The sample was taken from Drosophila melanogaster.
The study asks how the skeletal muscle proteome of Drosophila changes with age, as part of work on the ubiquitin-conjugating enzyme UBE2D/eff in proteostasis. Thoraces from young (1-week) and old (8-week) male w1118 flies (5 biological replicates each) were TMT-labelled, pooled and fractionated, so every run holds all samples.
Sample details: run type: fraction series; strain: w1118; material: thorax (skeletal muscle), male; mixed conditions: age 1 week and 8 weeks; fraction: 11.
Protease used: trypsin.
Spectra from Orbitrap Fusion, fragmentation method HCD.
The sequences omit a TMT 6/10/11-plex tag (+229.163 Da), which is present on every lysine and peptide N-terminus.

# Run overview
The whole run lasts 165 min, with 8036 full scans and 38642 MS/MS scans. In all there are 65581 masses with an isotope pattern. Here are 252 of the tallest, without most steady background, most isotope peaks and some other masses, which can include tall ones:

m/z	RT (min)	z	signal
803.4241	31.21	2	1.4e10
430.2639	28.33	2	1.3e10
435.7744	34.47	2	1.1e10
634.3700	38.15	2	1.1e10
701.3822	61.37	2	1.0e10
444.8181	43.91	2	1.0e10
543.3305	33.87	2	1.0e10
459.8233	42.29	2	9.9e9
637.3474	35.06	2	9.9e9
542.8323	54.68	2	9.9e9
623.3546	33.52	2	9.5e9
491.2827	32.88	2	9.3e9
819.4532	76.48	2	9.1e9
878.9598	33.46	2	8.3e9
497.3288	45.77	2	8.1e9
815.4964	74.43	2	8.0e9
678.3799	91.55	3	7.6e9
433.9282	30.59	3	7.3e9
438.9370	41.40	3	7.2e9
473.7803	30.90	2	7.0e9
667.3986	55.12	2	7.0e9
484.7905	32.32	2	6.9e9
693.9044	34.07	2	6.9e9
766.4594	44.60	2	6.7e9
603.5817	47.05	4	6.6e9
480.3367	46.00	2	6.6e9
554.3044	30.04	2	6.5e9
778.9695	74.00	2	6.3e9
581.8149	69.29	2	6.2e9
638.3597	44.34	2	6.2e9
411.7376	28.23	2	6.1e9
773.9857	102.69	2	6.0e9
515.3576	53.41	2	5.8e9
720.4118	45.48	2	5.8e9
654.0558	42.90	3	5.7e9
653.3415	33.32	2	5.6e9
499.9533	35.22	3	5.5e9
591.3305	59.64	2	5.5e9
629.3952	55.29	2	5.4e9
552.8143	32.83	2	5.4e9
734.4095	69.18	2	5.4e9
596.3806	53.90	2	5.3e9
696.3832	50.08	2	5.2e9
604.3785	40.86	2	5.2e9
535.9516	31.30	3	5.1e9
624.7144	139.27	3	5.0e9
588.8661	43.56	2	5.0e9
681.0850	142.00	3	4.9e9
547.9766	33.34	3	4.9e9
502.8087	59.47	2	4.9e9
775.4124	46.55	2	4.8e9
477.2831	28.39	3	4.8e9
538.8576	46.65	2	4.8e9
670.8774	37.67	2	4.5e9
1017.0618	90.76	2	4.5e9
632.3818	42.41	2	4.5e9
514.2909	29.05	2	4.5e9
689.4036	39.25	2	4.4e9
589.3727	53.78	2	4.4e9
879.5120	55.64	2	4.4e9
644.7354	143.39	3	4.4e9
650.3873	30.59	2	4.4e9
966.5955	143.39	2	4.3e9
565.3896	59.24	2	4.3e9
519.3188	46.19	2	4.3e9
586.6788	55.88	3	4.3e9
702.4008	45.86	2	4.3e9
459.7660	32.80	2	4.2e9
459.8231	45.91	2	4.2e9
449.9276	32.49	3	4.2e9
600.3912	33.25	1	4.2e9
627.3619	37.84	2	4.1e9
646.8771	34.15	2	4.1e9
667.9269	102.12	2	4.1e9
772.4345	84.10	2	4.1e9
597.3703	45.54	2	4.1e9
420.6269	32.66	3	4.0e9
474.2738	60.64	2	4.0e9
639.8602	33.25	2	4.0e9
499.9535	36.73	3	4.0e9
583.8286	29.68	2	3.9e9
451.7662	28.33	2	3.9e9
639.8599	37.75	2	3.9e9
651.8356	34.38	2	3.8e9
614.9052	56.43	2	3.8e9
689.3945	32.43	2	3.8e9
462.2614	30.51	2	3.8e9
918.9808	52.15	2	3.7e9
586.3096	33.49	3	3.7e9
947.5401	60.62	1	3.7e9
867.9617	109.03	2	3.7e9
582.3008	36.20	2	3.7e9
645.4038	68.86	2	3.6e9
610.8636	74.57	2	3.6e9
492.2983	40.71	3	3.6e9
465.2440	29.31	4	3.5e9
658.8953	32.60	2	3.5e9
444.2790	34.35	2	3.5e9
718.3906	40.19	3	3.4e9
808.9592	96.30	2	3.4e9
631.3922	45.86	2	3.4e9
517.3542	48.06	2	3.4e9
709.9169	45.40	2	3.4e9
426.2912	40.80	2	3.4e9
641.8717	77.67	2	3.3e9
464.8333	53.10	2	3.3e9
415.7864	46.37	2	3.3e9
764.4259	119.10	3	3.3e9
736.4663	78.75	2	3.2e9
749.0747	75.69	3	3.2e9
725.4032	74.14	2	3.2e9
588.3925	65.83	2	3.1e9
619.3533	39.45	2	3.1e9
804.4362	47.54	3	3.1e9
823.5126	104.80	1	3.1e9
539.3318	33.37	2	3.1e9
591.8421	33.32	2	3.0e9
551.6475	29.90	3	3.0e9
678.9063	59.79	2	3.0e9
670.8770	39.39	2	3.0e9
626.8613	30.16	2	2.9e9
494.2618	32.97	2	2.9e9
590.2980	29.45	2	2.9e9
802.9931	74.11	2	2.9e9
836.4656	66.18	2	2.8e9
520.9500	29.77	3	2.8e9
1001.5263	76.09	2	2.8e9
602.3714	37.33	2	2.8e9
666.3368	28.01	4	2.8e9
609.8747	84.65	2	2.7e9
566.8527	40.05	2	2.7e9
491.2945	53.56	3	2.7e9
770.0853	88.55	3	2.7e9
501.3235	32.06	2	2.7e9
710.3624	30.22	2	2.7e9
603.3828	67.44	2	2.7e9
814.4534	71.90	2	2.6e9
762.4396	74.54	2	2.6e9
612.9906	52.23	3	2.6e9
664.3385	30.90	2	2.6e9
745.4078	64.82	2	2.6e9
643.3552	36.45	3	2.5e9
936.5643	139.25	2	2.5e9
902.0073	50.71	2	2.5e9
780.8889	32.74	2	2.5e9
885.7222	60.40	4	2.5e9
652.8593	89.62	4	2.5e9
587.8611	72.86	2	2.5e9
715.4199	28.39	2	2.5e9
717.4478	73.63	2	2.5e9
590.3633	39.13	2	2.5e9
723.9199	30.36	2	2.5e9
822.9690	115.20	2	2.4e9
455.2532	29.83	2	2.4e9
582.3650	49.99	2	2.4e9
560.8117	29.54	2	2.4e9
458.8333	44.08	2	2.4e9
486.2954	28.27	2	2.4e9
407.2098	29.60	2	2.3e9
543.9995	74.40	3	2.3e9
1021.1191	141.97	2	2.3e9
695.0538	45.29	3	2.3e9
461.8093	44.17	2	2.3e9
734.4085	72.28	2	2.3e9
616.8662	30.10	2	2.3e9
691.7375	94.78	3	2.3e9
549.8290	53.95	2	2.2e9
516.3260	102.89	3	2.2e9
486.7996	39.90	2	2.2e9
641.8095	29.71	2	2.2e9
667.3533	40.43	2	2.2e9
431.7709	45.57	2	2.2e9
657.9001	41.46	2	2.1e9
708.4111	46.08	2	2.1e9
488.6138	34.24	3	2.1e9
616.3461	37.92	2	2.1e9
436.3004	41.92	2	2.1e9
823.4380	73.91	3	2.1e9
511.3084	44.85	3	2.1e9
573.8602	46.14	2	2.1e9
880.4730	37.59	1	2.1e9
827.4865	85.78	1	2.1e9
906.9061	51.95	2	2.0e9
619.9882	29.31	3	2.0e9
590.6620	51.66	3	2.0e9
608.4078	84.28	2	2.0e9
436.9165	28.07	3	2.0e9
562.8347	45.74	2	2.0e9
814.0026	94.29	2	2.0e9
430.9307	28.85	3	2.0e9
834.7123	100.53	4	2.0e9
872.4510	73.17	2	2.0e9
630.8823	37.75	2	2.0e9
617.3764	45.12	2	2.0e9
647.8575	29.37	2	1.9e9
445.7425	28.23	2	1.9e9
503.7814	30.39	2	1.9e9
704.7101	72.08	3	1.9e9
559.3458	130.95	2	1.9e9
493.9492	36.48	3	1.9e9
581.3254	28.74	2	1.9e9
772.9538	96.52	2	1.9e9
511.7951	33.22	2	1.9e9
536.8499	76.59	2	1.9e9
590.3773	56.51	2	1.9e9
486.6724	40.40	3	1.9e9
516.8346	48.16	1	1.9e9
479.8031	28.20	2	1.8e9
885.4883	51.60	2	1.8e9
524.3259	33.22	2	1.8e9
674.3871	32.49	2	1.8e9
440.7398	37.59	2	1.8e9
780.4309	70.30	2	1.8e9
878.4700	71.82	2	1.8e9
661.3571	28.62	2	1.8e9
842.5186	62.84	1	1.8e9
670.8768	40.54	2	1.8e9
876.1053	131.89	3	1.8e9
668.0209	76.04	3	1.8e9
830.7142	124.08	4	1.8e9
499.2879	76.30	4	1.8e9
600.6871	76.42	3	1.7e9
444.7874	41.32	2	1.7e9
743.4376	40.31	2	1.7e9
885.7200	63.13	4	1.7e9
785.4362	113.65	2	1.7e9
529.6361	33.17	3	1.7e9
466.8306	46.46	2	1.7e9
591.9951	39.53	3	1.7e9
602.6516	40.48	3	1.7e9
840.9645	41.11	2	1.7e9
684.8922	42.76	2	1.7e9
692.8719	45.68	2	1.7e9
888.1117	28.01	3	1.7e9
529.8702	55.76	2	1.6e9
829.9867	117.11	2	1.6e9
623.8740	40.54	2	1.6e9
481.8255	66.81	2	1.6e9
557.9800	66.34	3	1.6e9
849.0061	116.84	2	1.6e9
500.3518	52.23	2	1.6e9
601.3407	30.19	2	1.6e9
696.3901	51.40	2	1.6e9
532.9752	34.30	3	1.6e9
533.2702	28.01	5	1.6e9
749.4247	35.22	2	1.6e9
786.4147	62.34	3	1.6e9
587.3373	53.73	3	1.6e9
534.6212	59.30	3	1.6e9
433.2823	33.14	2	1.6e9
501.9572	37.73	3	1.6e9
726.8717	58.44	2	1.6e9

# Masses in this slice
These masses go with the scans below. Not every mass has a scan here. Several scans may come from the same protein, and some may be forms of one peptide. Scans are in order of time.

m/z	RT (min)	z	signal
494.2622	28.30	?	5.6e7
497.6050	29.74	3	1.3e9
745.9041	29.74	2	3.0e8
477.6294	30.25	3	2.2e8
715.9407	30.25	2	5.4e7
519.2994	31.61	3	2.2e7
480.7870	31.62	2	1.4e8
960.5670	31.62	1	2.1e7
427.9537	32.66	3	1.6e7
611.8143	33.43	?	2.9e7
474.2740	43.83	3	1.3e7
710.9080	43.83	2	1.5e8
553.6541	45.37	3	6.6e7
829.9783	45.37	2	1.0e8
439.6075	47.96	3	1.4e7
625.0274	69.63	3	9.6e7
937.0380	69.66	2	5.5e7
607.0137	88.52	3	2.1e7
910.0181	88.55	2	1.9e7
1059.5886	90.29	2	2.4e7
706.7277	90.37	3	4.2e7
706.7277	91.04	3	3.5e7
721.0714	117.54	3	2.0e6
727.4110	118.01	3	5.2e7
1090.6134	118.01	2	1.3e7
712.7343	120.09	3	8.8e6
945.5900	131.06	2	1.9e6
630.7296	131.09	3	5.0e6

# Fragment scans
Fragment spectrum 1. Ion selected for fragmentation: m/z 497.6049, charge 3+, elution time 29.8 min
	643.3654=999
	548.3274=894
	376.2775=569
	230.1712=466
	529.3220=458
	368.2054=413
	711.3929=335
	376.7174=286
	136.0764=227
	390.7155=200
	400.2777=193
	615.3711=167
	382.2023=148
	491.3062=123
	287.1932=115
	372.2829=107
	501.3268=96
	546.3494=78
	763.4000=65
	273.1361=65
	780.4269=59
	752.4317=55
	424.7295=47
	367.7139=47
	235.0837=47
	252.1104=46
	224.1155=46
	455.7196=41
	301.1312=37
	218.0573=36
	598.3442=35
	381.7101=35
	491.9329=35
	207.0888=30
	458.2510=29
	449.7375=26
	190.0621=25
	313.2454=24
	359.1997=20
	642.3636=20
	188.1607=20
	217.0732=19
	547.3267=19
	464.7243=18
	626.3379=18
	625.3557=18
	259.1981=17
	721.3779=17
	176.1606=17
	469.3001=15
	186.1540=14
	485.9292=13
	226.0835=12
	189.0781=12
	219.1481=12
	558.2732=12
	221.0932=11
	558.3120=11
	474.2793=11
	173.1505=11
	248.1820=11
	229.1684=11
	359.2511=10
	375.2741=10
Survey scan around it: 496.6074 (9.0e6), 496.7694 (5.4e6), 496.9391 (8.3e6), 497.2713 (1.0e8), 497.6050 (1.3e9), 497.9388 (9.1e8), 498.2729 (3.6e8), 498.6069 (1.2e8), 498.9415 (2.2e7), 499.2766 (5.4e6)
Proposed sequence: GLENHYGDK
Reliability: 99%
Source protein: GH07301p (CT9987, Q9W0J9)
Peak labels: 136.0764: imm Y; 221.0932: internal-YG; 224.1155: internal-NH-CO; 230.1712: cleaved tag; 252.1104: internal-NH; 259.1981: a_1; 273.1361: internal-HY-CO; 287.1932: b_1; 301.1312: internal-HY; 359.2511: y_1-NH3; 372.2829: a_2; 376.2775: y_1; 381.7101: b_5-H2O(2+); 382.2023: b_5-NH3(2+); 390.7155: b_5(2+); 400.2777: b_2; 424.7295: y_5(2+); 474.2793: y_2-NH3; 491.3062: y_2; 491.9329: p-NH3(3+); 501.3268: a_3; 529.3220: b_3; 548.3274: y_3; 558.2732: b_8(2+); 615.3711: a_4; 625.3557: b_4-H2O; 626.3379: b_4-NH3; 643.3654: b_4; 711.3929: y_4; 752.4317: a_5; 763.4000: b_5-NH3; 780.4269: b_5

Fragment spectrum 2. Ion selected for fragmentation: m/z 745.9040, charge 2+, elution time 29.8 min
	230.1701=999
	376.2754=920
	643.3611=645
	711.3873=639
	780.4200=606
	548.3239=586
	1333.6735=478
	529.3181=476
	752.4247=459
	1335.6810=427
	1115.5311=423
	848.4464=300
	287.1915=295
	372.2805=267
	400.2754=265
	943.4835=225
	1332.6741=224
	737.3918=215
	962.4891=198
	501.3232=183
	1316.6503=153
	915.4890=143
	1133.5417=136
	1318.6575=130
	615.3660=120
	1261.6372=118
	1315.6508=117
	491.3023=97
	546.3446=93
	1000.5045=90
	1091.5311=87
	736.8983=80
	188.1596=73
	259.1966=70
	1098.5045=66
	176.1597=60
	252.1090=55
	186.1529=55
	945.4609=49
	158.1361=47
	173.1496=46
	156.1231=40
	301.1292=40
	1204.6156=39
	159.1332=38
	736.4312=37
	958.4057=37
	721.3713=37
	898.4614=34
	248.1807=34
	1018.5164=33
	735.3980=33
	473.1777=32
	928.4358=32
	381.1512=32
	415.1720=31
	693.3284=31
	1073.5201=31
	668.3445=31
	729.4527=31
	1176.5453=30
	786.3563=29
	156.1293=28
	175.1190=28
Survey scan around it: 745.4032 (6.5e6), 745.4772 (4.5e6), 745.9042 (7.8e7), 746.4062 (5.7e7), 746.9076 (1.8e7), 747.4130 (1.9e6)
Same neutral mass as scan 1, in a different charge state and at about the same time. Recurring here: scan 1's b_2, b_3, b_4, b_5, y_1, y_2, y_3 and y_4.
Proposed sequence: GLENHYGDK
Reliability: 99%
Source protein: GH07301p (CT9987, Q9W0J9)
Peak labels: 230.1701: cleaved tag; 252.1090: internal-NH; 259.1966: a_1; 287.1915: b_1; 301.1292: internal-HY; 372.2805: a_2; 376.2754: y_1; 381.1512: internal-ENH; 400.2754: b_2; 415.1720: internal-NHY; 473.1777: internal-HYGD; 491.3023: y_2; 501.3232: a_3; 529.3181: b_3; 548.3239: y_3; 615.3660: a_4; 643.3611: b_4; 711.3873: y_4; 736.8983: p-H2O(2+); 737.3918: p-NH3(2+); 752.4247: a_5; 780.4200: b_5; 848.4464: y_5; 915.4890: a_6; 943.4835: b_6; 945.4609: y_6-NH3; 962.4891: y_6; 1000.5045: b_7; 1073.5201: y_7-H2O; 1091.5311: y_7; 1098.5045: b_8-NH3; 1115.5311: b_8; 1204.6156: y_8

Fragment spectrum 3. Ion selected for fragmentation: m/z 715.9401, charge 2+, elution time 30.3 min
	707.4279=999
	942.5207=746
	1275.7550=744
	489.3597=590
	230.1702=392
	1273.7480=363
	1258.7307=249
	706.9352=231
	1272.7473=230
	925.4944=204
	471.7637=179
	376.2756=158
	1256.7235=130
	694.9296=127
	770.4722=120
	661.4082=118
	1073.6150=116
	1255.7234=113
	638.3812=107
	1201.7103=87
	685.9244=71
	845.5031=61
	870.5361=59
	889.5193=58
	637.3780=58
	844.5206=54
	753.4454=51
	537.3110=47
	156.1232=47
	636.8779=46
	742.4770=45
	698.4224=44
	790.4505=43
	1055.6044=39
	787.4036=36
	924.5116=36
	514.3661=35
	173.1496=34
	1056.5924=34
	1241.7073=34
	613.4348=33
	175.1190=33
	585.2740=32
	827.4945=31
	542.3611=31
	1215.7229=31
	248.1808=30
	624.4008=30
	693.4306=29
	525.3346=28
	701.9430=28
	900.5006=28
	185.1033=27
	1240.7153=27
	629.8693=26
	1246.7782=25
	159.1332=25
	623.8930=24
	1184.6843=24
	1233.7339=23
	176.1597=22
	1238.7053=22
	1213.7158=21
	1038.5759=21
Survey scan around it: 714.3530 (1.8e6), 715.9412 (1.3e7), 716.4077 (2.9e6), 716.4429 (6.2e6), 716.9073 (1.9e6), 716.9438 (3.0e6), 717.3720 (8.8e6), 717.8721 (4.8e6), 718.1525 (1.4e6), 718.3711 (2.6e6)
Proposed sequence: AGIAVEGDIK
Reliability: 90%
Source protein: Phosrestin-2 (Arr1, P15372)
Peak labels: 230.1702: cleaved tag; 376.2756: y_1; 489.3597: y_2; 661.4082: y_4; 706.9352: p-H2O(2+); 707.4279: p-NH3(2+); 790.4505: y_5; 889.5193: y_6

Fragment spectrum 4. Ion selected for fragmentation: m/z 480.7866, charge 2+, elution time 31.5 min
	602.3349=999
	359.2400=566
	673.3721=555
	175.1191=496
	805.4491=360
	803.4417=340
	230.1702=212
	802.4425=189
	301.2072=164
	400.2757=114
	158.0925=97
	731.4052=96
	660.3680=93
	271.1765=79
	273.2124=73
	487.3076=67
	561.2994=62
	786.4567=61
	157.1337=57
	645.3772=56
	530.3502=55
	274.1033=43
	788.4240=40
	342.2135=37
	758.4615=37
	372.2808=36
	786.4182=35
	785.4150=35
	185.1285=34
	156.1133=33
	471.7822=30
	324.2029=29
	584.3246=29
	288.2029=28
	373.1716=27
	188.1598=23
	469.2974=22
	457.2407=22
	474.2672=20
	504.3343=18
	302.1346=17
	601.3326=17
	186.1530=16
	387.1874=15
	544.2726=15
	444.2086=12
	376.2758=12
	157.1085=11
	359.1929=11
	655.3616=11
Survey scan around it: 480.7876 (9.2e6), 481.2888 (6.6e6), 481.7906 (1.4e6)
Proposed sequence: AVSDAIR
Reliability: 99%
Source protein: T-complex protein 1 subunit delta (CCT4, Q9VK69)
Peak labels: 157.1085: y_1-H2O; 157.1337: internal-AI-CO; 158.0925: y_1-NH3; 175.1191: y_1; 185.1285: internal-AI; 230.1702: cleaved tag; 271.1765: y_2-NH3; 273.2124: a_1; 274.1033: internal-SDA; 288.2029: y_2; 301.2072: b_1; 302.1346: internal-VSD; 342.2135: y_3-NH3; 359.2400: y_3; 372.2808: a_2; 373.1716: internal-VSDA; 387.1874: internal-SDAI; 400.2757: b_2; 457.2407: y_4-NH3; 469.2974: b_3-H2O; 471.7822: p-H2O(2+); 474.2672: y_4; 487.3076: b_3; 544.2726: y_5-NH3; 561.2994: y_5; 584.3246: b_4-H2O; 602.3349: b_4; 645.3772: a_5; 655.3616: b_5-H2O; 660.3680: y_6; 673.3721: b_5; 758.4615: a_6; 786.4567: b_6

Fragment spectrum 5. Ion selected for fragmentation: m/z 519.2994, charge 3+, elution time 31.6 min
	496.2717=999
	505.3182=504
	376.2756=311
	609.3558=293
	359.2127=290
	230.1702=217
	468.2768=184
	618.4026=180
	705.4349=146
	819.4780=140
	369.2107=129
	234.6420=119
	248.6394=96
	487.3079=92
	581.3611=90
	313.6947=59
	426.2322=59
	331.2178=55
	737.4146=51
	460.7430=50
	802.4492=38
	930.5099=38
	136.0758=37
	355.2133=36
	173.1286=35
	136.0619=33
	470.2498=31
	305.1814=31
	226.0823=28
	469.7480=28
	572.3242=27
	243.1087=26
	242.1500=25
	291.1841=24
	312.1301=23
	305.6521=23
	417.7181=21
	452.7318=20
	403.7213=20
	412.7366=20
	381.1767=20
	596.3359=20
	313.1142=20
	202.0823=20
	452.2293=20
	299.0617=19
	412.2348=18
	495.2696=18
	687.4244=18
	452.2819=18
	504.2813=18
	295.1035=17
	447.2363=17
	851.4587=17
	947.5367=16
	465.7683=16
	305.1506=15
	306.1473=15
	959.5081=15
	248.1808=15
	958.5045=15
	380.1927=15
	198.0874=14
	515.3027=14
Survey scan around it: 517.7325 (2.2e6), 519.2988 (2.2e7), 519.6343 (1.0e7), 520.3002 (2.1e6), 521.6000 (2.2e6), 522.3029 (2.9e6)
Proposed sequence: EHIQNSLEK
Reliability: 99%
Source protein: Probable elongation factor 1-delta (eEF1delta, Q9VL18)
Peak labels: 202.0823: internal-NS; 230.1702: cleaved tag; 242.1500: internal-IQ; 243.1087: internal-QN; 248.6394: b_2(2+); 305.1814: b_3(2+); 331.2178: a_1; 359.2127: b_1; 369.2107: b_4(2+); 376.2756: y_1; 417.7181: b_5-NH3(2+); 426.2322: b_5(2+); 460.7430: b_6-H2O(2+); 468.2768: a_2; 469.7480: b_6(2+); 470.2498: b_6(2+) M+1; 487.3079: y_2-H2O; 496.2717: b_2; 505.3182: y_2; 581.3611: a_3; 609.3558: b_3; 618.4026: y_3; 687.4244: y_4-H2O; 705.4349: y_4; 737.4146: b_4; 802.4492: y_5-NH3; 819.4780: y_5; 851.4587: b_5; 930.5099: y_6-NH3; 947.5367: y_6

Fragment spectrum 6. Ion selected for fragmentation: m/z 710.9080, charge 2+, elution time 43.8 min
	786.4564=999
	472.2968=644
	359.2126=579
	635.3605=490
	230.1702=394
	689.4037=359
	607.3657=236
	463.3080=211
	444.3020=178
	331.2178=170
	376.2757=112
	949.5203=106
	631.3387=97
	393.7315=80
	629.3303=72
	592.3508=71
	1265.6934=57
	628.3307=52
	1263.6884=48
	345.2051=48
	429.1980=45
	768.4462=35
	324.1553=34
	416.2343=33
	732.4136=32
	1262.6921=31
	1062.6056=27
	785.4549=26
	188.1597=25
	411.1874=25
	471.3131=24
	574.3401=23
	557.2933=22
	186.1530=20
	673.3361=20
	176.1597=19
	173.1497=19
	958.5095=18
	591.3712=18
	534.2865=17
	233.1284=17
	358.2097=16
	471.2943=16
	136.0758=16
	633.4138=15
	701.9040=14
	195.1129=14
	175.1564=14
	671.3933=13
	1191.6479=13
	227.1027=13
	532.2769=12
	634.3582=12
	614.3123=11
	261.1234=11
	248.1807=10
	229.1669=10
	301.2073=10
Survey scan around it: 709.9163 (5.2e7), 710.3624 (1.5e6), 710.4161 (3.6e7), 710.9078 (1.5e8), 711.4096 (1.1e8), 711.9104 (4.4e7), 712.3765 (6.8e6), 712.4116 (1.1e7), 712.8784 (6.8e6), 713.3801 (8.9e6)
Proposed sequence: ELYPPESK
Reliability: 99%
Source protein: GEO10187p1 (Dmel\CG14483, Q4QPR8)
Peak labels: 136.0758: imm Y; 195.1129: internal-PP; 227.1027: internal-PE; 230.1702: cleaved tag; 233.1284: internal-YP-CO; 261.1234: internal-YP; 324.1553: internal-PPE; 331.2178: a_1; 345.2051: y_4(2+); 359.2126: b_1; 376.2757: y_1; 393.7315: y_5(2+); 411.1874: internal-PPES; 444.3020: a_2; 463.3080: y_2; 472.2968: b_2; 574.3401: y_3-H2O; 592.3508: y_3; 607.3657: a_3; 635.3605: b_3; 671.3933: y_4-H2O; 689.4037: y_4; 701.9040: p-H2O(2+); 732.4136: b_4; 768.4462: y_5-H2O; 786.4564: y_5; 949.5203: y_6; 958.5095: b_6; 1062.6056: y_7

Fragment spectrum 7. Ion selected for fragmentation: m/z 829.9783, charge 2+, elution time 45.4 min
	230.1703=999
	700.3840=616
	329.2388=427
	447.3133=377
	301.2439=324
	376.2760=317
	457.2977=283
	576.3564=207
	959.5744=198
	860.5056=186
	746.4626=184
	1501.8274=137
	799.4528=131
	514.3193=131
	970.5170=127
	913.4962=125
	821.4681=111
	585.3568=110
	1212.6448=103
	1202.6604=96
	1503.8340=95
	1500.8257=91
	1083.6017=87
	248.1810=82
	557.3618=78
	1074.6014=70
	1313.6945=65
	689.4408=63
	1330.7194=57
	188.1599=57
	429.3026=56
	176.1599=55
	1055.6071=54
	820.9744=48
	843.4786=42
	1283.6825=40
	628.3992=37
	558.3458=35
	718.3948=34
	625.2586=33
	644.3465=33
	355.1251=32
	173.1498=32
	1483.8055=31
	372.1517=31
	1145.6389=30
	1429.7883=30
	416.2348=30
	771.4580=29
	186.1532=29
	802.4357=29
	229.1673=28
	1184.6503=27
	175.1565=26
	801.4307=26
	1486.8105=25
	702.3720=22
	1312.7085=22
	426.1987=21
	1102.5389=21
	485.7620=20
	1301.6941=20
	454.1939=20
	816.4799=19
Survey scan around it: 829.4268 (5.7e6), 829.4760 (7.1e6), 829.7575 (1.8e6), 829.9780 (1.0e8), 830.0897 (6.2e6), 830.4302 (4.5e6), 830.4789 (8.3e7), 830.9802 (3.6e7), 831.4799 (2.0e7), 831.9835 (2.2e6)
Proposed sequence: VQGADVNGLEAK
Reliability: 99%
Source protein: Thioredoxin-like protein TXL (Txl, Q7KMR7)
Peak labels: 230.1703: cleaved tag; 301.2439: a_1; 329.2388: b_1; 372.1517: internal-QGAD; 376.2760: y_1; 429.3026: a_2; 447.3133: y_2; 457.2977: b_2; 514.3193: b_3; 557.3618: a_4; 558.3458: y_3-H2O; 576.3564: y_3; 585.3568: b_4; 689.4408: y_4; 700.3840: b_5; 746.4626: y_5; 771.4580: a_6; 799.4528: b_6; 820.9744: p-H2O(2+); 821.4681: p-NH3(2+); 843.4786: y_6-NH3; 860.5056: y_6; 913.4962: b_7; 959.5744: y_7; 970.5170: b_8; 1055.6071: a_9; 1074.6014: y_8; 1083.6017: b_9; 1145.6389: y_9; 1184.6503: y_10-H2O; 1202.6604: y_10; 1212.6448: b_10; 1283.6825: b_11; 1312.7085: y_11-H2O; 1313.6945: y_11-NH3; 1330.7194: y_11

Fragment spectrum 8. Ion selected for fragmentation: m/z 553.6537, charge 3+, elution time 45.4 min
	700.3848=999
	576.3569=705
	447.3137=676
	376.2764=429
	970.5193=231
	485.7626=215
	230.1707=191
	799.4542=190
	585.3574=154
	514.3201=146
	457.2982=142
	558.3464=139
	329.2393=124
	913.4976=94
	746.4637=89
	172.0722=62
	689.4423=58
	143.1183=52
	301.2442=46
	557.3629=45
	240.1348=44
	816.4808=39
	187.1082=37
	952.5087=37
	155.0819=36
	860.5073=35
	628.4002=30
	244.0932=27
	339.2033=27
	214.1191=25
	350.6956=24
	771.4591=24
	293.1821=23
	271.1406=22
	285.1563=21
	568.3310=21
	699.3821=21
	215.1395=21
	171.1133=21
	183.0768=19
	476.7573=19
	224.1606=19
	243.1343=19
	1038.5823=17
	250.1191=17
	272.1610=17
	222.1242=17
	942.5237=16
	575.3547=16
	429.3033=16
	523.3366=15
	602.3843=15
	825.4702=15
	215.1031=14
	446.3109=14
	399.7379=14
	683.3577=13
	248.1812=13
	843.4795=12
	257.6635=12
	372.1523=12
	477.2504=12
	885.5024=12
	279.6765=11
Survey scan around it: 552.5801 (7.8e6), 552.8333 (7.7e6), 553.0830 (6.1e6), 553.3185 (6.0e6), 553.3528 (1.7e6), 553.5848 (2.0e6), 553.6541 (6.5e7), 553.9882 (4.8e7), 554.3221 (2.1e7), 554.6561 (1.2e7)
Same neutral mass as scan 7, at another charge and at about the same time. Shared peaks include that scan's b_7, b_8, y_1, y_2, y_3, y_4, y_5 and y_6.
Proposed sequence: VQGADVNGLEAK
Reliability: 99%
Source protein: Thioredoxin-like protein TXL (Txl, Q7KMR7)
Peak labels: 143.1183: internal-GL-CO; 171.1133: internal-GL; 172.0722: internal-NG; 187.1082: internal-DV-CO; 214.1191: internal-VN; 215.1031: internal-DV; 215.1395: internal-LE-CO; 224.1606: y_2(2+); 230.1707: cleaved tag; 243.1343: internal-LE; 244.0932: internal-GAD; 271.1406: internal-VNG; 279.6765: y_3-H2O(2+); 285.1563: internal-NGL; 301.2442: a_1; 329.2393: b_1; 372.1523: internal-QGAD; 376.2764: y_1; 429.3033: a_2; 447.3137: y_2; 457.2982: b_2; 514.3201: b_3; 557.3629: a_4; 558.3464: y_3-H2O; 568.3310: b_4-NH3; 576.3569: y_3; 585.3574: b_4; 683.3577: b_5-NH3; 689.4423: y_4; 700.3848: b_5; 746.4637: y_5; 771.4591: a_6; 799.4542: b_6; 843.4795: y_6-NH3; 860.5073: y_6; 885.5024: a_7; 913.4976: b_7; 942.5237: a_8; 952.5087: b_8-H2O; 970.5193: b_8

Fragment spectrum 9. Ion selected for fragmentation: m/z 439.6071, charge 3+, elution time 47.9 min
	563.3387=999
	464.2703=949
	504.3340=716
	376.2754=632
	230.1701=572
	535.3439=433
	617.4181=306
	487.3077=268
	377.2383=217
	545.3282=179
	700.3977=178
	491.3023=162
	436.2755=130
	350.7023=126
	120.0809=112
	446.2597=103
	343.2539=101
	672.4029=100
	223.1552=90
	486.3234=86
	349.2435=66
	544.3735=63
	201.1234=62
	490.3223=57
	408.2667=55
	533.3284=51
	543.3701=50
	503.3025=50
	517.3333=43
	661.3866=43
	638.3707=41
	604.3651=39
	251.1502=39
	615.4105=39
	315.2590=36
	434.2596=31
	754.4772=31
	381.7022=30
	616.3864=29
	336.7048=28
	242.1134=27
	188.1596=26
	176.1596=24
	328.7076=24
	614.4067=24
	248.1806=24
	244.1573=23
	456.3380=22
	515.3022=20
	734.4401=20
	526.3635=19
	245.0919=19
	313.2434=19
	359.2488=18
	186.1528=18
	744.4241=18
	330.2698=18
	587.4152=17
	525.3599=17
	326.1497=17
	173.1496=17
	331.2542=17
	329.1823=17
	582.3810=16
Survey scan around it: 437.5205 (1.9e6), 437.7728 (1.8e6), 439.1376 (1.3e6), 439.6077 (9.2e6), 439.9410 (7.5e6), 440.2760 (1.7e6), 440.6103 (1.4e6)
Proposed sequence: FSVHIQK
Reliability: 99%
Source protein: Synapsin (Syn, Q24546)
Peak labels: 120.0809: imm F; 223.1552: internal-HI-CO; 230.1701: cleaved tag; 244.1573: y_2-NH3(2+); 251.1502: internal-HI; 349.2435: a_1; 350.7023: b_4(2+); 359.2488: y_1-NH3; 376.2754: y_1; 377.2383: b_1; 436.2755: a_2; 446.2597: b_2-H2O; 464.2703: b_2; 486.3234: y_2-H2O; 487.3077: y_2-NH3; 504.3340: y_2; 535.3439: a_3; 545.3282: b_3-H2O; 563.3387: b_3; 617.4181: y_3; 672.4029: a_4; 700.3977: b_4; 754.4772: y_4

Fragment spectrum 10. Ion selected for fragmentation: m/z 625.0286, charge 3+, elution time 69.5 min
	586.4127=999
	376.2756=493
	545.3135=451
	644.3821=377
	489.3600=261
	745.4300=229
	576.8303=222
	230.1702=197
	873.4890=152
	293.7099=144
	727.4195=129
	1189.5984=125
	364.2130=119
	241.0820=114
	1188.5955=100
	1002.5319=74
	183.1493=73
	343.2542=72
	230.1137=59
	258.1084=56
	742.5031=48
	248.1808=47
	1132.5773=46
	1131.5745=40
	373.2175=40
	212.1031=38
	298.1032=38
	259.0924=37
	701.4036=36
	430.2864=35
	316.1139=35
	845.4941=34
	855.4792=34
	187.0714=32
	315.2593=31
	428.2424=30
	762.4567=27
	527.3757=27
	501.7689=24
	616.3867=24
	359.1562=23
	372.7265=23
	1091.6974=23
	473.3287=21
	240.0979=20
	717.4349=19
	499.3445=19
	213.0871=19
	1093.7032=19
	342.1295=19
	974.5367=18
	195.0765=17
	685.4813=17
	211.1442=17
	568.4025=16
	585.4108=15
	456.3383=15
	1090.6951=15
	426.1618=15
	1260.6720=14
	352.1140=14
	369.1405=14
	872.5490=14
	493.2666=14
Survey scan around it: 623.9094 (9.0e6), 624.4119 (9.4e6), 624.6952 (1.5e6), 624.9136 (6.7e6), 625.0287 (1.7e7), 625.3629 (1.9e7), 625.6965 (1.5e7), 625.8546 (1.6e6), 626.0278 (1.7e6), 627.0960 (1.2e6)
Proposed sequence: ISDVTQEEGVPLK
Reliability: 99%
Source protein: GH05102p (CT10168, Q9VR44)
Peak labels: 183.1493: internal-PL-CO; 187.0714: internal-EG; 211.1442: internal-PL; 212.1031: internal-TQ-H2O; 230.1137: internal-TQ; 230.1702: cleaved tag; 240.0979: internal-QE-H2O; 241.0820: internal-EE-H2O; 258.1084: internal-QE; 259.0924: internal-EE; 293.7099: y_3(2+); 298.1032: internal-EEG-H2O; 315.2593: a_1; 316.1139: internal-EEG; 343.2542: b_1; 359.1562: internal-TQE; 376.2756: y_1; 430.2864: b_2; 489.3600: y_2; 545.3135: b_3; 568.4025: y_3-H2O; 586.4127: y_3; 616.3867: a_4; 644.3821: b_4; 685.4813: y_4; 717.4349: a_5; 727.4195: b_5-H2O; 742.5031: y_5; 745.4300: b_5; 845.4941: a_6; 855.4792: b_6-H2O; 873.4890: b_6; 974.5367: a_7; 1002.5319: b_7; 1131.5745: b_8; 1132.5773: b_8 M+1; 1188.5955: b_9; 1189.5984: b_9 M+1

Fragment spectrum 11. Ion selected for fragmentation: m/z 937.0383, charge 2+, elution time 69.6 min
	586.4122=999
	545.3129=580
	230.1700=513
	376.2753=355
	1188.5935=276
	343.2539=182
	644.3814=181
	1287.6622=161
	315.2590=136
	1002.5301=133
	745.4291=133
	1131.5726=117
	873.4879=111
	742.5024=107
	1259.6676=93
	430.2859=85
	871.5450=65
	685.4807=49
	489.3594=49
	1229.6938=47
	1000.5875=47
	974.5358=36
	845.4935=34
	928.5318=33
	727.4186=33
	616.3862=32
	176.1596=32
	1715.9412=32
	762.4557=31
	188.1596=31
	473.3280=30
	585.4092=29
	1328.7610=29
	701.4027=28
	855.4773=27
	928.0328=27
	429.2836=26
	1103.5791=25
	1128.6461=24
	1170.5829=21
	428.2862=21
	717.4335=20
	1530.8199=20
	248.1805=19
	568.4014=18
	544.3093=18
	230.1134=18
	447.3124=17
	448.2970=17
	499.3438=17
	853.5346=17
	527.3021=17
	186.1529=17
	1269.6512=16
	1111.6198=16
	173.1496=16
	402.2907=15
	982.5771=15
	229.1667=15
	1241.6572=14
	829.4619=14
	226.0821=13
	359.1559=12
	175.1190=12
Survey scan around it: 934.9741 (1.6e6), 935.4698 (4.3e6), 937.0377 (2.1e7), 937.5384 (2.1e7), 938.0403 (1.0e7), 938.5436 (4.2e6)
Same neutral mass as scan 10, at another charge and at about the same time. Shared peaks include scan 10's b_7, b_8, b_9, y_1, y_2, y_3, y_4 and y_5.
Proposed sequence: ISDVTQEEGVPLK
Reliability: 99%
Source protein: GH05102p (CT10168, Q9VR44)
Peak labels: 230.1134: internal-TQ; 230.1700: cleaved tag; 315.2590: a_1; 343.2539: b_1; 359.1559: internal-TQE; 376.2753: y_1; 402.2907: a_2; 430.2859: b_2; 489.3594: y_2; 527.3021: b_3-H2O; 545.3129: b_3; 568.4014: y_3-H2O; 586.4122: y_3; 616.3862: a_4; 644.3814: b_4; 685.4807: y_4; 717.4335: a_5; 727.4186: b_5-H2O; 742.5024: y_5; 745.4291: b_5; 845.4935: a_6; 853.5346: y_6-H2O; 855.4773: b_6-H2O; 871.5450: y_6; 873.4879: b_6; 928.0328: p-H2O(2+); 928.5318: p-NH3(2+); 974.5358: a_7; 982.5771: y_7-H2O; 1000.5875: y_7; 1002.5301: b_7; 1103.5791: a_8; 1111.6198: y_8-NH3; 1128.6461: y_8; 1131.5726: b_8; 1170.5829: b_9-H2O; 1188.5935: b_9; 1229.6938: y_9; 1259.6676: a_10; 1269.6512: b_10-H2O; 1287.6622: b_10; 1328.7610: y_10; 1530.8199: y_12

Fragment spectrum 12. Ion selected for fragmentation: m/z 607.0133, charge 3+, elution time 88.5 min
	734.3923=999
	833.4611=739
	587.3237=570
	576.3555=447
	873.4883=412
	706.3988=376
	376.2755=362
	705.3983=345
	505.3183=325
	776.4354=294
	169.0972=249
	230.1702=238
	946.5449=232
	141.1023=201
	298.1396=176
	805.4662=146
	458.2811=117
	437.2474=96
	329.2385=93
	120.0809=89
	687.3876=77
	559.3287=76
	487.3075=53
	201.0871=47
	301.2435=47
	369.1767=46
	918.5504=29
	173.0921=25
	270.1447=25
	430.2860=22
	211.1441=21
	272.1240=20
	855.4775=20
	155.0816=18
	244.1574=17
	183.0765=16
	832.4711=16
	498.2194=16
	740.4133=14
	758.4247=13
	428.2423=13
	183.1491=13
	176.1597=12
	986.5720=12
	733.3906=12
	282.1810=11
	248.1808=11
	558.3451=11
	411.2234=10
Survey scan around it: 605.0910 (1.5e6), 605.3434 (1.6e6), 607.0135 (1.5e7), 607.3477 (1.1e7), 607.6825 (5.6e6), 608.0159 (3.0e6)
Proposed sequence: VEEFVLPAEAEK
Reliability: 99%
Source protein: type I protein arginine methyltransferase (Art8, Q8SX32)
Peak labels: 120.0809: imm F; 141.1023: internal-PA-CO; 169.0972: internal-PA; 173.0921: internal-AE-CO; 183.0765: internal-AE-H2O; 183.1491: internal-LP-CO; 201.0871: internal-AE; 211.1441: internal-LP; 230.1702: cleaved tag; 244.1574: y_2-H2O(2+); 272.1240: internal-AEA; 282.1810: internal-LPA; 298.1396: internal-PAE; 301.2435: a_1; 329.2385: b_1; 369.1767: internal-PAEA; 376.2755: y_1; 411.2234: internal-LPAE; 428.2423: y_6-H2O(2+); 430.2860: a_2; 437.2474: y_6(2+); 458.2811: b_2; 487.3075: y_2-H2O; 498.2194: internal-PAEAE; 505.3183: y_2; 558.3451: y_3-H2O; 559.3287: a_3; 576.3555: y_3; 587.3237: b_3; 687.3876: y_4-H2O; 705.3983: y_4; 706.3988: a_4; 734.3923: b_4; 758.4247: y_5-H2O; 776.4354: y_5; 805.4662: a_5; 833.4611: b_5; 855.4775: y_6-H2O; 873.4883: y_6; 918.5504: a_6; 946.5449: b_6; 986.5720: y_7

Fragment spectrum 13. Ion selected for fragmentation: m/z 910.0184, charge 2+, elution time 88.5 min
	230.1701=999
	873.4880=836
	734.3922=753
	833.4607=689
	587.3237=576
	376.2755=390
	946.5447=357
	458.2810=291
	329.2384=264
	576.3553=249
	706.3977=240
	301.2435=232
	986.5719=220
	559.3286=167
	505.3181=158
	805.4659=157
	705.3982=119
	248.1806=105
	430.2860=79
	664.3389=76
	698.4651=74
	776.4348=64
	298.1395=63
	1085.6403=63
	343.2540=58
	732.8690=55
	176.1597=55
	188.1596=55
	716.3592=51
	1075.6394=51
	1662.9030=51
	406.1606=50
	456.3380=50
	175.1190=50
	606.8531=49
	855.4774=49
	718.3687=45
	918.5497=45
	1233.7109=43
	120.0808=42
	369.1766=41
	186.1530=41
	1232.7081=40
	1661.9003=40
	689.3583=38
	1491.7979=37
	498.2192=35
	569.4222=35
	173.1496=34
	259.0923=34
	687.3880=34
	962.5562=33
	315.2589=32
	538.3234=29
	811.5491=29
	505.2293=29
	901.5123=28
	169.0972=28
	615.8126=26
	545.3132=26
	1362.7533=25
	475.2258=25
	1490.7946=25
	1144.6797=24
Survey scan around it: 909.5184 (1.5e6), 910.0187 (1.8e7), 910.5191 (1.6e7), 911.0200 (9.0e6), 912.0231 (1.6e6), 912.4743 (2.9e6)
The same neutral mass as scan 12, at another charge and at about the same time. The peaks in common include scan 12's b_6, y_1, y_2, y_3, y_4, y_5, y_6 and y_7.
Proposed sequence: VEEFVLPAEAEK
Reliability: 99%
Source protein: type I protein arginine methyltransferase (Art8, Q8SX32)
Peak labels: 120.0808: imm F; 169.0972: internal-PA; 230.1701: cleaved tag; 259.0923: internal-EE; 298.1395: internal-PAE; 301.2435: a_1; 329.2384: b_1; 369.1766: internal-PAEA; 376.2755: y_1; 406.1606: internal-EEF; 430.2860: a_2; 458.2810: b_2; 498.2192: internal-PAEAE; 505.2293: internal-EEFV; 505.3181: y_2; 559.3286: a_3; 576.3553: y_3; 587.3237: b_3; 687.3880: y_4-H2O; 705.3982: y_4; 706.3977: a_4; 734.3922: b_4; 776.4348: y_5; 805.4659: a_5; 833.4607: b_5; 855.4774: y_6-H2O; 873.4880: y_6; 918.5497: a_6; 946.5447: b_6; 986.5719: y_7; 1085.6403: y_8; 1232.7081: y_9; 1233.7109: y_9 M+1; 1490.7946: y_11; 1491.7979: y_11 M+1

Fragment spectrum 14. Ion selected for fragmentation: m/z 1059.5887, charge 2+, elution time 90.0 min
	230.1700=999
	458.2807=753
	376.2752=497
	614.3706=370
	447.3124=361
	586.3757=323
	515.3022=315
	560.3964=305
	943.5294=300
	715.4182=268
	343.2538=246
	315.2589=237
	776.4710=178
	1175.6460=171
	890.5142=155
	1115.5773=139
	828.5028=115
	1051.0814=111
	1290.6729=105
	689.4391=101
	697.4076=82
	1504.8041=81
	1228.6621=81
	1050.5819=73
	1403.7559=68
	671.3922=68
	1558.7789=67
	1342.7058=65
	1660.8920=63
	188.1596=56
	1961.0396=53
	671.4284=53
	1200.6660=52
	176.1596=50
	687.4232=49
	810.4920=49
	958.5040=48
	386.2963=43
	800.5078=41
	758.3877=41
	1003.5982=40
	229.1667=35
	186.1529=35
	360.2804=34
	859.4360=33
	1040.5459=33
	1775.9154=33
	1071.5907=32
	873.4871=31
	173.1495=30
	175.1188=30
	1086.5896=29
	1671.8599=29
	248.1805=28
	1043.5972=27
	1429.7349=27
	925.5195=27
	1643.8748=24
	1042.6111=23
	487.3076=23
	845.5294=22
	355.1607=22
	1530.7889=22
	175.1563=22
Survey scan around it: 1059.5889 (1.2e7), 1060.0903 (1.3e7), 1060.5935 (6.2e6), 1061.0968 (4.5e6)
Proposed sequence: IDGVTLDDGLNSELAK
Reliability: 99%
Source protein: Probable elongation factor 1-delta (eEF1delta, Q9VL18)
Peak labels: 230.1700: cleaved tag; 315.2589: a_1; 343.2538: b_1; 376.2752: y_1; 447.3124: y_2; 458.2807: b_2; 487.3076: a_3; 515.3022: b_3; 560.3964: y_3; 586.3757: a_4; 614.3706: b_4; 671.4284: y_4-H2O; 687.4232: a_5; 689.4391: y_4; 697.4076: b_5-H2O; 715.4182: b_5; 776.4710: y_5; 800.5078: a_6; 810.4920: b_6-H2O; 828.5028: b_6; 873.4871: y_6-NH3; 890.5142: y_6; 925.5195: b_7-H2O; 943.5294: b_7; 1003.5982: y_7; 1040.5459: b_8-H2O; 1042.6111: y_8-H2O; 1043.5972: y_8-NH3; 1050.5819: p-H2O(2+); 1051.0814: p-NH3(2+); 1115.5773: b_9; 1175.6460: y_9; 1200.6660: a_10; 1228.6621: b_10; 1290.6729: y_10; 1342.7058: b_11; 1403.7559: y_11; 1429.7349: b_12; 1504.8041: y_12; 1530.7889: a_13; 1558.7789: b_13; 1643.8748: y_14-NH3; 1660.8920: y_14; 1671.8599: b_14; 1775.9154: y_15

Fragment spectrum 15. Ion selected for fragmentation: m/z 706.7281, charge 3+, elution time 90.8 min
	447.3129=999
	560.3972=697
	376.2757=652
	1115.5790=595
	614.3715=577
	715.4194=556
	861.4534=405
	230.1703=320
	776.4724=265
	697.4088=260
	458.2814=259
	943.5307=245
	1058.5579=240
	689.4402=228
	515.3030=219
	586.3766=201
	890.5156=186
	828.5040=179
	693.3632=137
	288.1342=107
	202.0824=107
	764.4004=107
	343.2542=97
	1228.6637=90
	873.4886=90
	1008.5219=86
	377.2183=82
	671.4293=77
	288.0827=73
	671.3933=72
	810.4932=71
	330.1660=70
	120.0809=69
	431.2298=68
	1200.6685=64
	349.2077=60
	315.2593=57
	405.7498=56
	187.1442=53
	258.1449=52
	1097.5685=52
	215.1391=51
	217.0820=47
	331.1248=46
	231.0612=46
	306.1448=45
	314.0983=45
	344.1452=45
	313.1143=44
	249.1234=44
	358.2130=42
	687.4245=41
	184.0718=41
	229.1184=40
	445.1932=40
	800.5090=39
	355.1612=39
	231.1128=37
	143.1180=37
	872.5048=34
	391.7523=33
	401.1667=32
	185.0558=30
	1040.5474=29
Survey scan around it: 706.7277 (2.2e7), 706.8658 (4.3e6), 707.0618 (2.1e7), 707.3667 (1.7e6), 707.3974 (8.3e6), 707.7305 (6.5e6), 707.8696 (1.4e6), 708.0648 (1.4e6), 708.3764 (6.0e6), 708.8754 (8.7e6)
The same neutral mass as scan 14, at another charge. The peaks in common include scan 14's b_9, b_10, y_1, y_2, y_3, y_4, y_5 and y_6.
Proposed sequence: IDGVTLDDGLNSELAK
Reliability: 99%
Source protein: Probable elongation factor 1-delta (eEF1delta, Q9VL18)
Peak labels: 184.0718: internal-NS-H2O; 187.1442: internal-TL-CO; 202.0824: internal-NS; 215.1391: internal-TL; 217.0820: internal-SE; 229.1184: internal-LD; 230.1703: cleaved tag; 231.0612: internal-DD; 258.1449: internal-GVT; 288.0827: internal-DDG; 313.1143: internal-NSE-H2O; 315.2593: a_1; 330.1660: internal-TLD; 331.1248: internal-NSE; 343.2542: b_1; 344.1452: internal-LDD; 376.2757: y_1; 401.1667: internal-LDDG; 445.1932: internal-TLDD; 447.3129: y_2; 458.2814: b_2; 515.3030: b_3; 560.3972: y_3; 586.3766: a_4; 614.3715: b_4; 671.4293: y_4-H2O; 687.4245: a_5; 689.4402: y_4; 697.4088: b_5-H2O; 715.4194: b_5; 776.4724: y_5; 800.5090: a_6; 810.4932: b_6-H2O; 828.5040: b_6; 872.5048: y_6-H2O; 873.4886: y_6-NH3; 890.5156: y_6; 943.5307: b_7; 1040.5474: b_8-H2O; 1058.5579: b_8; 1097.5685: b_9-H2O; 1115.5790: b_9; 1200.6685: a_10; 1228.6637: b_10

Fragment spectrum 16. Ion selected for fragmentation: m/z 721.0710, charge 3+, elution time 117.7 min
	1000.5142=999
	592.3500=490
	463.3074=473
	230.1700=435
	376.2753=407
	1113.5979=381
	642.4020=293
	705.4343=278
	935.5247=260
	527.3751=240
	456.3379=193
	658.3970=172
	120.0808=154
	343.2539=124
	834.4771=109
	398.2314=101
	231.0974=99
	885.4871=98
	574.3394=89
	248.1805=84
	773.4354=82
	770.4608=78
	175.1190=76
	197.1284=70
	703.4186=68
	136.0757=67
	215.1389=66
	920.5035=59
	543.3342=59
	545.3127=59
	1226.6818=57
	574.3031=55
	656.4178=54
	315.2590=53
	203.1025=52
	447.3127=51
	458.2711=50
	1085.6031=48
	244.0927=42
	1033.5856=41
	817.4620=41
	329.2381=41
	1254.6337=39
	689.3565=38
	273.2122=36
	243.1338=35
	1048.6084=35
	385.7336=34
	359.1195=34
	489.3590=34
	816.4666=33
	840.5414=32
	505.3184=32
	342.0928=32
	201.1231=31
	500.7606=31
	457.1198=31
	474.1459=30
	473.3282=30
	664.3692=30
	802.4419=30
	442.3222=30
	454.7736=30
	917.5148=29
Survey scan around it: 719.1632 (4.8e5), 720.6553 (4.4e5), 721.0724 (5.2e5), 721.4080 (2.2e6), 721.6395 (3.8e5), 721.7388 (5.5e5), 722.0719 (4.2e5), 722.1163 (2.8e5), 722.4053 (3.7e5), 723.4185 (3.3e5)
Proposed sequence: LLADQDDLITEIESK
Reliability: 99%
Source protein: Weary, isoform B (wry, Q7KU08)
Peak labels: 197.1284: internal-IT-H2O; 203.1025: internal-TE-CO; 215.1389: internal-IT; 230.1700: cleaved tag; 231.0974: internal-TE; 243.1338: internal-EI; 244.0927: internal-DQ; 315.2590: a_1; 343.2539: b_1; 359.1195: internal-DQD; 376.2753: y_1; 456.3379: b_2; 463.3074: y_2; 474.1459: internal-DQDD; 527.3751: b_3; 574.3394: y_3-H2O; 592.3500: y_3; 642.4020: b_4; 705.4343: y_4; 770.4608: b_5; 816.4666: y_5-H2O; 834.4771: y_5; 885.4871: b_6; 917.5148: y_6-H2O; 935.5247: y_6; 1000.5142: b_7; 1048.6084: y_7; 1085.6031: a_8; 1113.5979: b_8; 1226.6818: b_9

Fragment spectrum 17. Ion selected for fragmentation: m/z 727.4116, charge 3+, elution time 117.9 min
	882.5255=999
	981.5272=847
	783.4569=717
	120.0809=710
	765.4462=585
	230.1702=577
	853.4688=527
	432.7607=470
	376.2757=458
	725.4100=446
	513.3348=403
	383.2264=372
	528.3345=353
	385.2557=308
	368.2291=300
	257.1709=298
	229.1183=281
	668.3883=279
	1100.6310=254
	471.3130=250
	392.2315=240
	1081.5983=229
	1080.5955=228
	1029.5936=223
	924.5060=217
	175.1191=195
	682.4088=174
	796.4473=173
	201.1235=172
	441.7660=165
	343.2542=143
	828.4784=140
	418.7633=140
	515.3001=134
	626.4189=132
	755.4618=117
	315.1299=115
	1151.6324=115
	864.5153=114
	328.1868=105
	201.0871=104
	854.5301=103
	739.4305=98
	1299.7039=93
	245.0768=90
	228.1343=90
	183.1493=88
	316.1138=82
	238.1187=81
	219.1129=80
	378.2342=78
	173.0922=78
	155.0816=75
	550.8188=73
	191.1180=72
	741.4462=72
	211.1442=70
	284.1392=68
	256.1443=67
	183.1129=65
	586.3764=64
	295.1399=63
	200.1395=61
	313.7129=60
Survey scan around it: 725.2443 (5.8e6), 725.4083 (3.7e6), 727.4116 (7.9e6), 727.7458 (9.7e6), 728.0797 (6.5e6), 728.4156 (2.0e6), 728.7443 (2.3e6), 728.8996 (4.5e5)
Proposed sequence: IQGPGTVFAVGAGAGPWPIR
Reliability: 99%
Source protein: GH07301p (CT9987, Q9W0J9)
Peak labels: 120.0809: imm F; 155.0816: internal-GP; 175.1191: y_1; 183.1129: internal-TV-H2O; 183.1493: internal-PI-CO; 191.1180: internal-FA-CO; 201.1235: internal-TV; 211.1442: internal-PI; 219.1129: internal-FA; 228.1343: internal-AVG; 230.1702: cleaved tag; 256.1443: internal-PW-CO; 284.1392: internal-PW; 343.2542: b_1; 368.2291: y_3-NH3; 385.2557: y_3; 471.3130: b_2; 528.3345: b_3; 668.3883: y_5; 682.4088: b_5; 725.4100: y_6; 755.4618: a_6; 765.4462: b_6-H2O; 783.4569: b_6; 796.4473: y_7; 853.4688: y_8; 854.5301: a_7; 864.5153: b_7-H2O; 882.5255: b_7; 924.5060: y_9; 981.5272: y_10; 1029.5936: b_8; 1080.5955: y_11; 1081.5983: y_11 M+1; 1100.6310: b_9; 1151.6324: y_12

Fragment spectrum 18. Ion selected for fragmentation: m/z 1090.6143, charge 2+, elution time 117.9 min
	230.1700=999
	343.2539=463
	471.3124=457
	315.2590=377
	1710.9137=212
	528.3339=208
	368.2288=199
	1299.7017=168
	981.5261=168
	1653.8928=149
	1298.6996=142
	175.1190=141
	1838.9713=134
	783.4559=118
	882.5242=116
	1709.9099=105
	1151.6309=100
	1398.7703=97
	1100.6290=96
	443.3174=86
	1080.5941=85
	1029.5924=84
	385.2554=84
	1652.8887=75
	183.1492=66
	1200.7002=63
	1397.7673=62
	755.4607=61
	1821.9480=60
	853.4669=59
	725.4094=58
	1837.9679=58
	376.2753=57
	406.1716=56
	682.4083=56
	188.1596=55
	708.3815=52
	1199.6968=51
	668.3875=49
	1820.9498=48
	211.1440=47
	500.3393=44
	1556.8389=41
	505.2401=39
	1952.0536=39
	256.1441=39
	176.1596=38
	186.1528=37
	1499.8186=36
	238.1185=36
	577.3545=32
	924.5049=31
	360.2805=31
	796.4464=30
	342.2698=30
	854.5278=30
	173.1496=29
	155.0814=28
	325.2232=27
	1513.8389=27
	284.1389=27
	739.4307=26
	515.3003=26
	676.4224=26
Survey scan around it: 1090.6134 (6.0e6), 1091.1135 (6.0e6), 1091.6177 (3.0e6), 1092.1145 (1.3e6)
The same neutral mass as scan 17, at another charge and at about the same time. Recurring here: scan 17's y_5, y_6, y_7, y_8, y_9, y_10, y_11 and y_12.
Proposed sequence: IQGPGTVFAVGAGAGPWPIR
Reliability: 99%
Source protein: GH07301p (CT9987, Q9W0J9)
Peak labels: 155.0814: internal-GP; 175.1190: y_1; 183.1492: internal-PI-CO; 211.1440: internal-PI; 230.1700: cleaved tag; 256.1441: internal-PW-CO; 284.1389: internal-PW; 315.2590: a_1; 343.2539: b_1; 368.2288: y_3-NH3; 385.2554: y_3; 443.3174: a_2; 471.3124: b_2; 500.3393: a_3; 528.3339: b_3; 668.3875: y_5; 682.4083: b_5; 708.3815: y_6-NH3; 725.4094: y_6; 755.4607: a_6; 783.4559: b_6; 796.4464: y_7; 853.4669: y_8; 854.5278: a_7; 882.5242: b_7; 924.5049: y_9; 981.5261: y_10; 1029.5924: b_8; 1080.5941: y_11; 1100.6290: b_9; 1151.6309: y_12; 1199.6968: b_10; 1200.7002: b_10 M+1; 1298.6996: y_13; 1299.7017: y_13 M+1; 1397.7673: y_14; 1398.7703: y_14 M+1; 1652.8887: y_17; 1709.9099: y_18; 1710.9137: y_18 M+1; 1820.9498: y_19-NH3; 1821.9480: y_19-NH3 M+1; 1837.9679: y_19

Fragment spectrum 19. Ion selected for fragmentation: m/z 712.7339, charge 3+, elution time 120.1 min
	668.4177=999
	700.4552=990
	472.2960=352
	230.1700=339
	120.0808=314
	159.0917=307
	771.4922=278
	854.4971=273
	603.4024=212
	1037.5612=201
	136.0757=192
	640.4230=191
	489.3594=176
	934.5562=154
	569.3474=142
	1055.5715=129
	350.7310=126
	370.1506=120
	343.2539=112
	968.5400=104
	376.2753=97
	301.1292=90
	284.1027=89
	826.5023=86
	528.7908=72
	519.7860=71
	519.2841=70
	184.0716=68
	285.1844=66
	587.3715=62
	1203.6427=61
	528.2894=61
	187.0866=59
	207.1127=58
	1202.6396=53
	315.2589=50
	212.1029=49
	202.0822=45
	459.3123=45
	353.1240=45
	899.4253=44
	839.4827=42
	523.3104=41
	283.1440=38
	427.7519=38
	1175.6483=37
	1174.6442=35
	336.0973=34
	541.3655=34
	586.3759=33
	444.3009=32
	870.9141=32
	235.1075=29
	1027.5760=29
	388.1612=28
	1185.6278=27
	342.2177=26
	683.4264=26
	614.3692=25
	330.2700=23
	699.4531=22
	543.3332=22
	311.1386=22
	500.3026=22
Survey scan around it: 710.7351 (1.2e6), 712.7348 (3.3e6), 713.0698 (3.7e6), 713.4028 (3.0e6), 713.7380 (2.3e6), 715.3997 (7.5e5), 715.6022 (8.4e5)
Proposed sequence: IEPVWNSFYAPNKL
Reliability: 99%
Source protein: Carboxylic ester hydrolase (alpha-Est10, A0A0B4K6L1)
Peak labels: 120.0808: imm F; 136.0757: imm Y; 159.0917: imm W; 184.0716: internal-NS-H2O; 202.0822: internal-NS; 207.1127: internal-SF-CO; 212.1029: internal-PN; 230.1700: cleaved tag; 235.1075: internal-SF; 283.1440: internal-FY-CO; 301.1292: internal-WN; 311.1386: internal-FY; 315.2589: a_1; 342.2177: y_4-NH3(2+); 343.2539: b_1; 350.7310: y_4(2+); 370.1506: internal-WNS-H2O; 388.1612: internal-WNS; 444.3009: a_2; 472.2960: b_2; 489.3594: y_2; 569.3474: b_3; 586.3759: y_3-NH3; 603.4024: y_3; 640.4230: a_4; 668.4177: b_4; 683.4264: y_4-NH3; 700.4552: y_4; 771.4922: y_5; 826.5023: a_5; 854.4971: b_5; 934.5562: y_6; 968.5400: b_6; 1027.5760: a_7; 1037.5612: b_7-H2O; 1055.5715: b_7; 1174.6442: a_8; 1175.6483: a_8 M+1; 1202.6396: b_8; 1203.6427: b_8 M+1

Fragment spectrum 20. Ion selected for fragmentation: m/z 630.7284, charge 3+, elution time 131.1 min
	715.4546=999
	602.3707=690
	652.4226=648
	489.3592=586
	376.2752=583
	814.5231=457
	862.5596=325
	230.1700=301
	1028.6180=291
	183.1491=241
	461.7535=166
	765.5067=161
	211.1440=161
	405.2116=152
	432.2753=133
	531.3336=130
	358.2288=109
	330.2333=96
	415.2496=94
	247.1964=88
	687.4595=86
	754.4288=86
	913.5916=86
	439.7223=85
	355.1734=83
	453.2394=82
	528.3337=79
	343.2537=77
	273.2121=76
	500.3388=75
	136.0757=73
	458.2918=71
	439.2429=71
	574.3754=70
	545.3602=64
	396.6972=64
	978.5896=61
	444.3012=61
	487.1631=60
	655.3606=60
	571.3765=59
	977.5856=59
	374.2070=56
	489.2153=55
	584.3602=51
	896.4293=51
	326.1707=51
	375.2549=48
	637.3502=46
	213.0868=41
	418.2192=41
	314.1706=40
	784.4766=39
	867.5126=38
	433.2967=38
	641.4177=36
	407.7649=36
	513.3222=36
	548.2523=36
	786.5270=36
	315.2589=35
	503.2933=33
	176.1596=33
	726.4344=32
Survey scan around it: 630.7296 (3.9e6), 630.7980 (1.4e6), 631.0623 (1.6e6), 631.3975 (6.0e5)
Proposed sequence: LTSALVVDPLYLK
Reliability: 99%
Source protein: MIP05841p (Tdc2, A1Z6N4)
Peak labels: 136.0757: imm Y; 183.1491: internal-PL-CO; 211.1440: internal-PL; 213.0868: internal-DP; 230.1700: cleaved tag; 314.1706: internal-VVD; 315.2589: a_1; 326.1707: internal-DPL; 343.2537: b_1; 374.2070: internal-PLY; 376.2752: y_1; 444.3012: b_2; 489.3592: y_2; 513.3222: b_3-H2O; 531.3336: b_3; 574.3754: a_4; 584.3602: b_4-H2O; 602.3707: b_4; 652.4226: y_3; 687.4595: a_5; 715.4546: b_5; 765.5067: y_4; 786.5270: a_6; 814.5231: b_6; 862.5596: y_5; 913.5916: b_7; 977.5856: y_6; 978.5896: y_6 M+1; 1028.6180: b_8

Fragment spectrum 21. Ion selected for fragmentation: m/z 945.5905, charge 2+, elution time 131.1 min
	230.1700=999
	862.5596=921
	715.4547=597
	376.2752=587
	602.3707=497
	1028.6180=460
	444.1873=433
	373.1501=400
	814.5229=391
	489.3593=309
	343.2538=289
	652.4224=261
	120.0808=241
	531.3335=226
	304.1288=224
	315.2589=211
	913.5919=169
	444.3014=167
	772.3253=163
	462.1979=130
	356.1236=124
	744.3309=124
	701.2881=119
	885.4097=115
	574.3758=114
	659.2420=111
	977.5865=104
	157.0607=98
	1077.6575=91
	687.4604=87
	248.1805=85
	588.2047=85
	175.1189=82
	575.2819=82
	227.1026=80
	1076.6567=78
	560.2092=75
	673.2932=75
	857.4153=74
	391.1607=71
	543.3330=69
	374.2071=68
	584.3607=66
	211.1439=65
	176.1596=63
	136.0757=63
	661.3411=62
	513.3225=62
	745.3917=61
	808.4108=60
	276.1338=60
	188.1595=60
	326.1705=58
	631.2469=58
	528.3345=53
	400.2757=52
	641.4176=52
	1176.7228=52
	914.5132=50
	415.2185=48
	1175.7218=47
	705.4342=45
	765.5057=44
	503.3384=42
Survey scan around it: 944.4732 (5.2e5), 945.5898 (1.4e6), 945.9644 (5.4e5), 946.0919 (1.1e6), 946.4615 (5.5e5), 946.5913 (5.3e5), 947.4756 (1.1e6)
Same neutral mass as scan 20, in a different charge state and at about the same time. The peaks in common include that scan's b_7, b_8, y_1, y_2, y_3, y_4, y_5 and y_6.
Proposed sequence: LTSALVVDPLYLK
Reliability: 99%
Source protein: MIP05841p (Tdc2, A1Z6N4)
Peak labels: 136.0757: imm Y; 211.1439: internal-PL; 230.1700: cleaved tag; 315.2589: a_1; 326.1705: internal-DPL; 343.2538: b_1; 374.2071: internal-PLY; 376.2752: y_1; 444.3014: b_2; 489.3593: y_2; 503.3384: a_3; 513.3225: b_3-H2O; 531.3335: b_3; 574.3758: a_4; 584.3607: b_4-H2O; 602.3707: b_4; 652.4224: y_3; 687.4604: a_5; 715.4547: b_5; 765.5057: y_4; 814.5229: b_6; 862.5596: y_5; 913.5919: b_7; 977.5865: y_6; 1028.6180: b_8; 1076.6567: y_7; 1077.6575: y_7 M+1; 1175.7218: y_8; 1176.7228: y_8 M+1

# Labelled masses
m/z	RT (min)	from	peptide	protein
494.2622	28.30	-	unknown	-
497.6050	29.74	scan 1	GLENHYGDK	GH07301p (Q9W0J9)
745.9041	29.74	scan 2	GLENHYGDK	GH07301p (Q9W0J9)
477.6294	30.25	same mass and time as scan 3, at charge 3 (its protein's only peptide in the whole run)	AGIAVEGDIK	Arr1 (rests on one peptide)
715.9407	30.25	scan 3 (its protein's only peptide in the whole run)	AGIAVEGDIK	Arr1 (rests on one peptide)
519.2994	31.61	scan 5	EHIQNSLEK	eEF1delta
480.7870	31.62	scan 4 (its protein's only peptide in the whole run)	AVSDAIR	CCT4 (rests on one peptide)
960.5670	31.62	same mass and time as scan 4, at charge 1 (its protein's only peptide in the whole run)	AVSDAIR	CCT4 (rests on one peptide)
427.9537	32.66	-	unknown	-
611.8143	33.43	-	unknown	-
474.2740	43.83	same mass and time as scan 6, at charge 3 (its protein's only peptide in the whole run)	ELYPPESK	GEO10187p1 (Q4QPR8) (rests on one peptide)
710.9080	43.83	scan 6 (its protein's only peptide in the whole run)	ELYPPESK	GEO10187p1 (Q4QPR8) (rests on one peptide)
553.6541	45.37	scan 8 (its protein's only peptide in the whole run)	VQGADVNGLEAK	Txl (rests on one peptide)
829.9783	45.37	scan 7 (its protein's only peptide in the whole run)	VQGADVNGLEAK	Txl (rests on one peptide)
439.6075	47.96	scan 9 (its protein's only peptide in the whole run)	FSVHIQK	Syn (rests on one peptide)
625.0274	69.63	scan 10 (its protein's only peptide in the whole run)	ISDVTQEEGVPLK	GH05102p (Q9VR44) (rests on one peptide)
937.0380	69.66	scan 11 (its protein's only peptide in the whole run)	ISDVTQEEGVPLK	GH05102p (Q9VR44) (rests on one peptide)
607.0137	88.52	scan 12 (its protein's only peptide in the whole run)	VEEFVLPAEAEK	Art8 (rests on one peptide)
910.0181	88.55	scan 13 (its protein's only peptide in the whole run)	VEEFVLPAEAEK	Art8 (rests on one peptide)
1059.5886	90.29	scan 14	IDGVTLDDGLNSELAK	eEF1delta
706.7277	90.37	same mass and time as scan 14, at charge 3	IDGVTLDDGLNSELAK	eEF1delta
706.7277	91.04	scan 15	IDGVTLDDGLNSELAK	eEF1delta
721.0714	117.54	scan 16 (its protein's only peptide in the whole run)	LLADQDDLITEIESK	wry (rests on one peptide)
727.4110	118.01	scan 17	IQGPGTVFAVGAGAGPWPIR	GH07301p (Q9W0J9)
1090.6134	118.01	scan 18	IQGPGTVFAVGAGAGPWPIR	GH07301p (Q9W0J9)
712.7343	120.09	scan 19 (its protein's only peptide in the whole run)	IEPVWNSFYAPNKL	alpha-Est10 (rests on one peptide)
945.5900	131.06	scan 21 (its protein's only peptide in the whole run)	LTSALVVDPLYLK	Tdc2 (rests on one peptide)
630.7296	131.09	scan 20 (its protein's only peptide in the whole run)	LTSALVVDPLYLK	Tdc2 (rests on one peptide)

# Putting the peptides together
- Scans 1, 2, 17 and 18: 2 peptides of GH07301p (CT9987, Q9W0J9). These scans cover residues 97-116 and 199-207 of its 322 residues.
- Scans 5, 14 and 15: 2 peptides of Probable elongation factor 1-delta (eEF1delta, Q9VL18). These scans cover residues 48-72 of its 256 residues.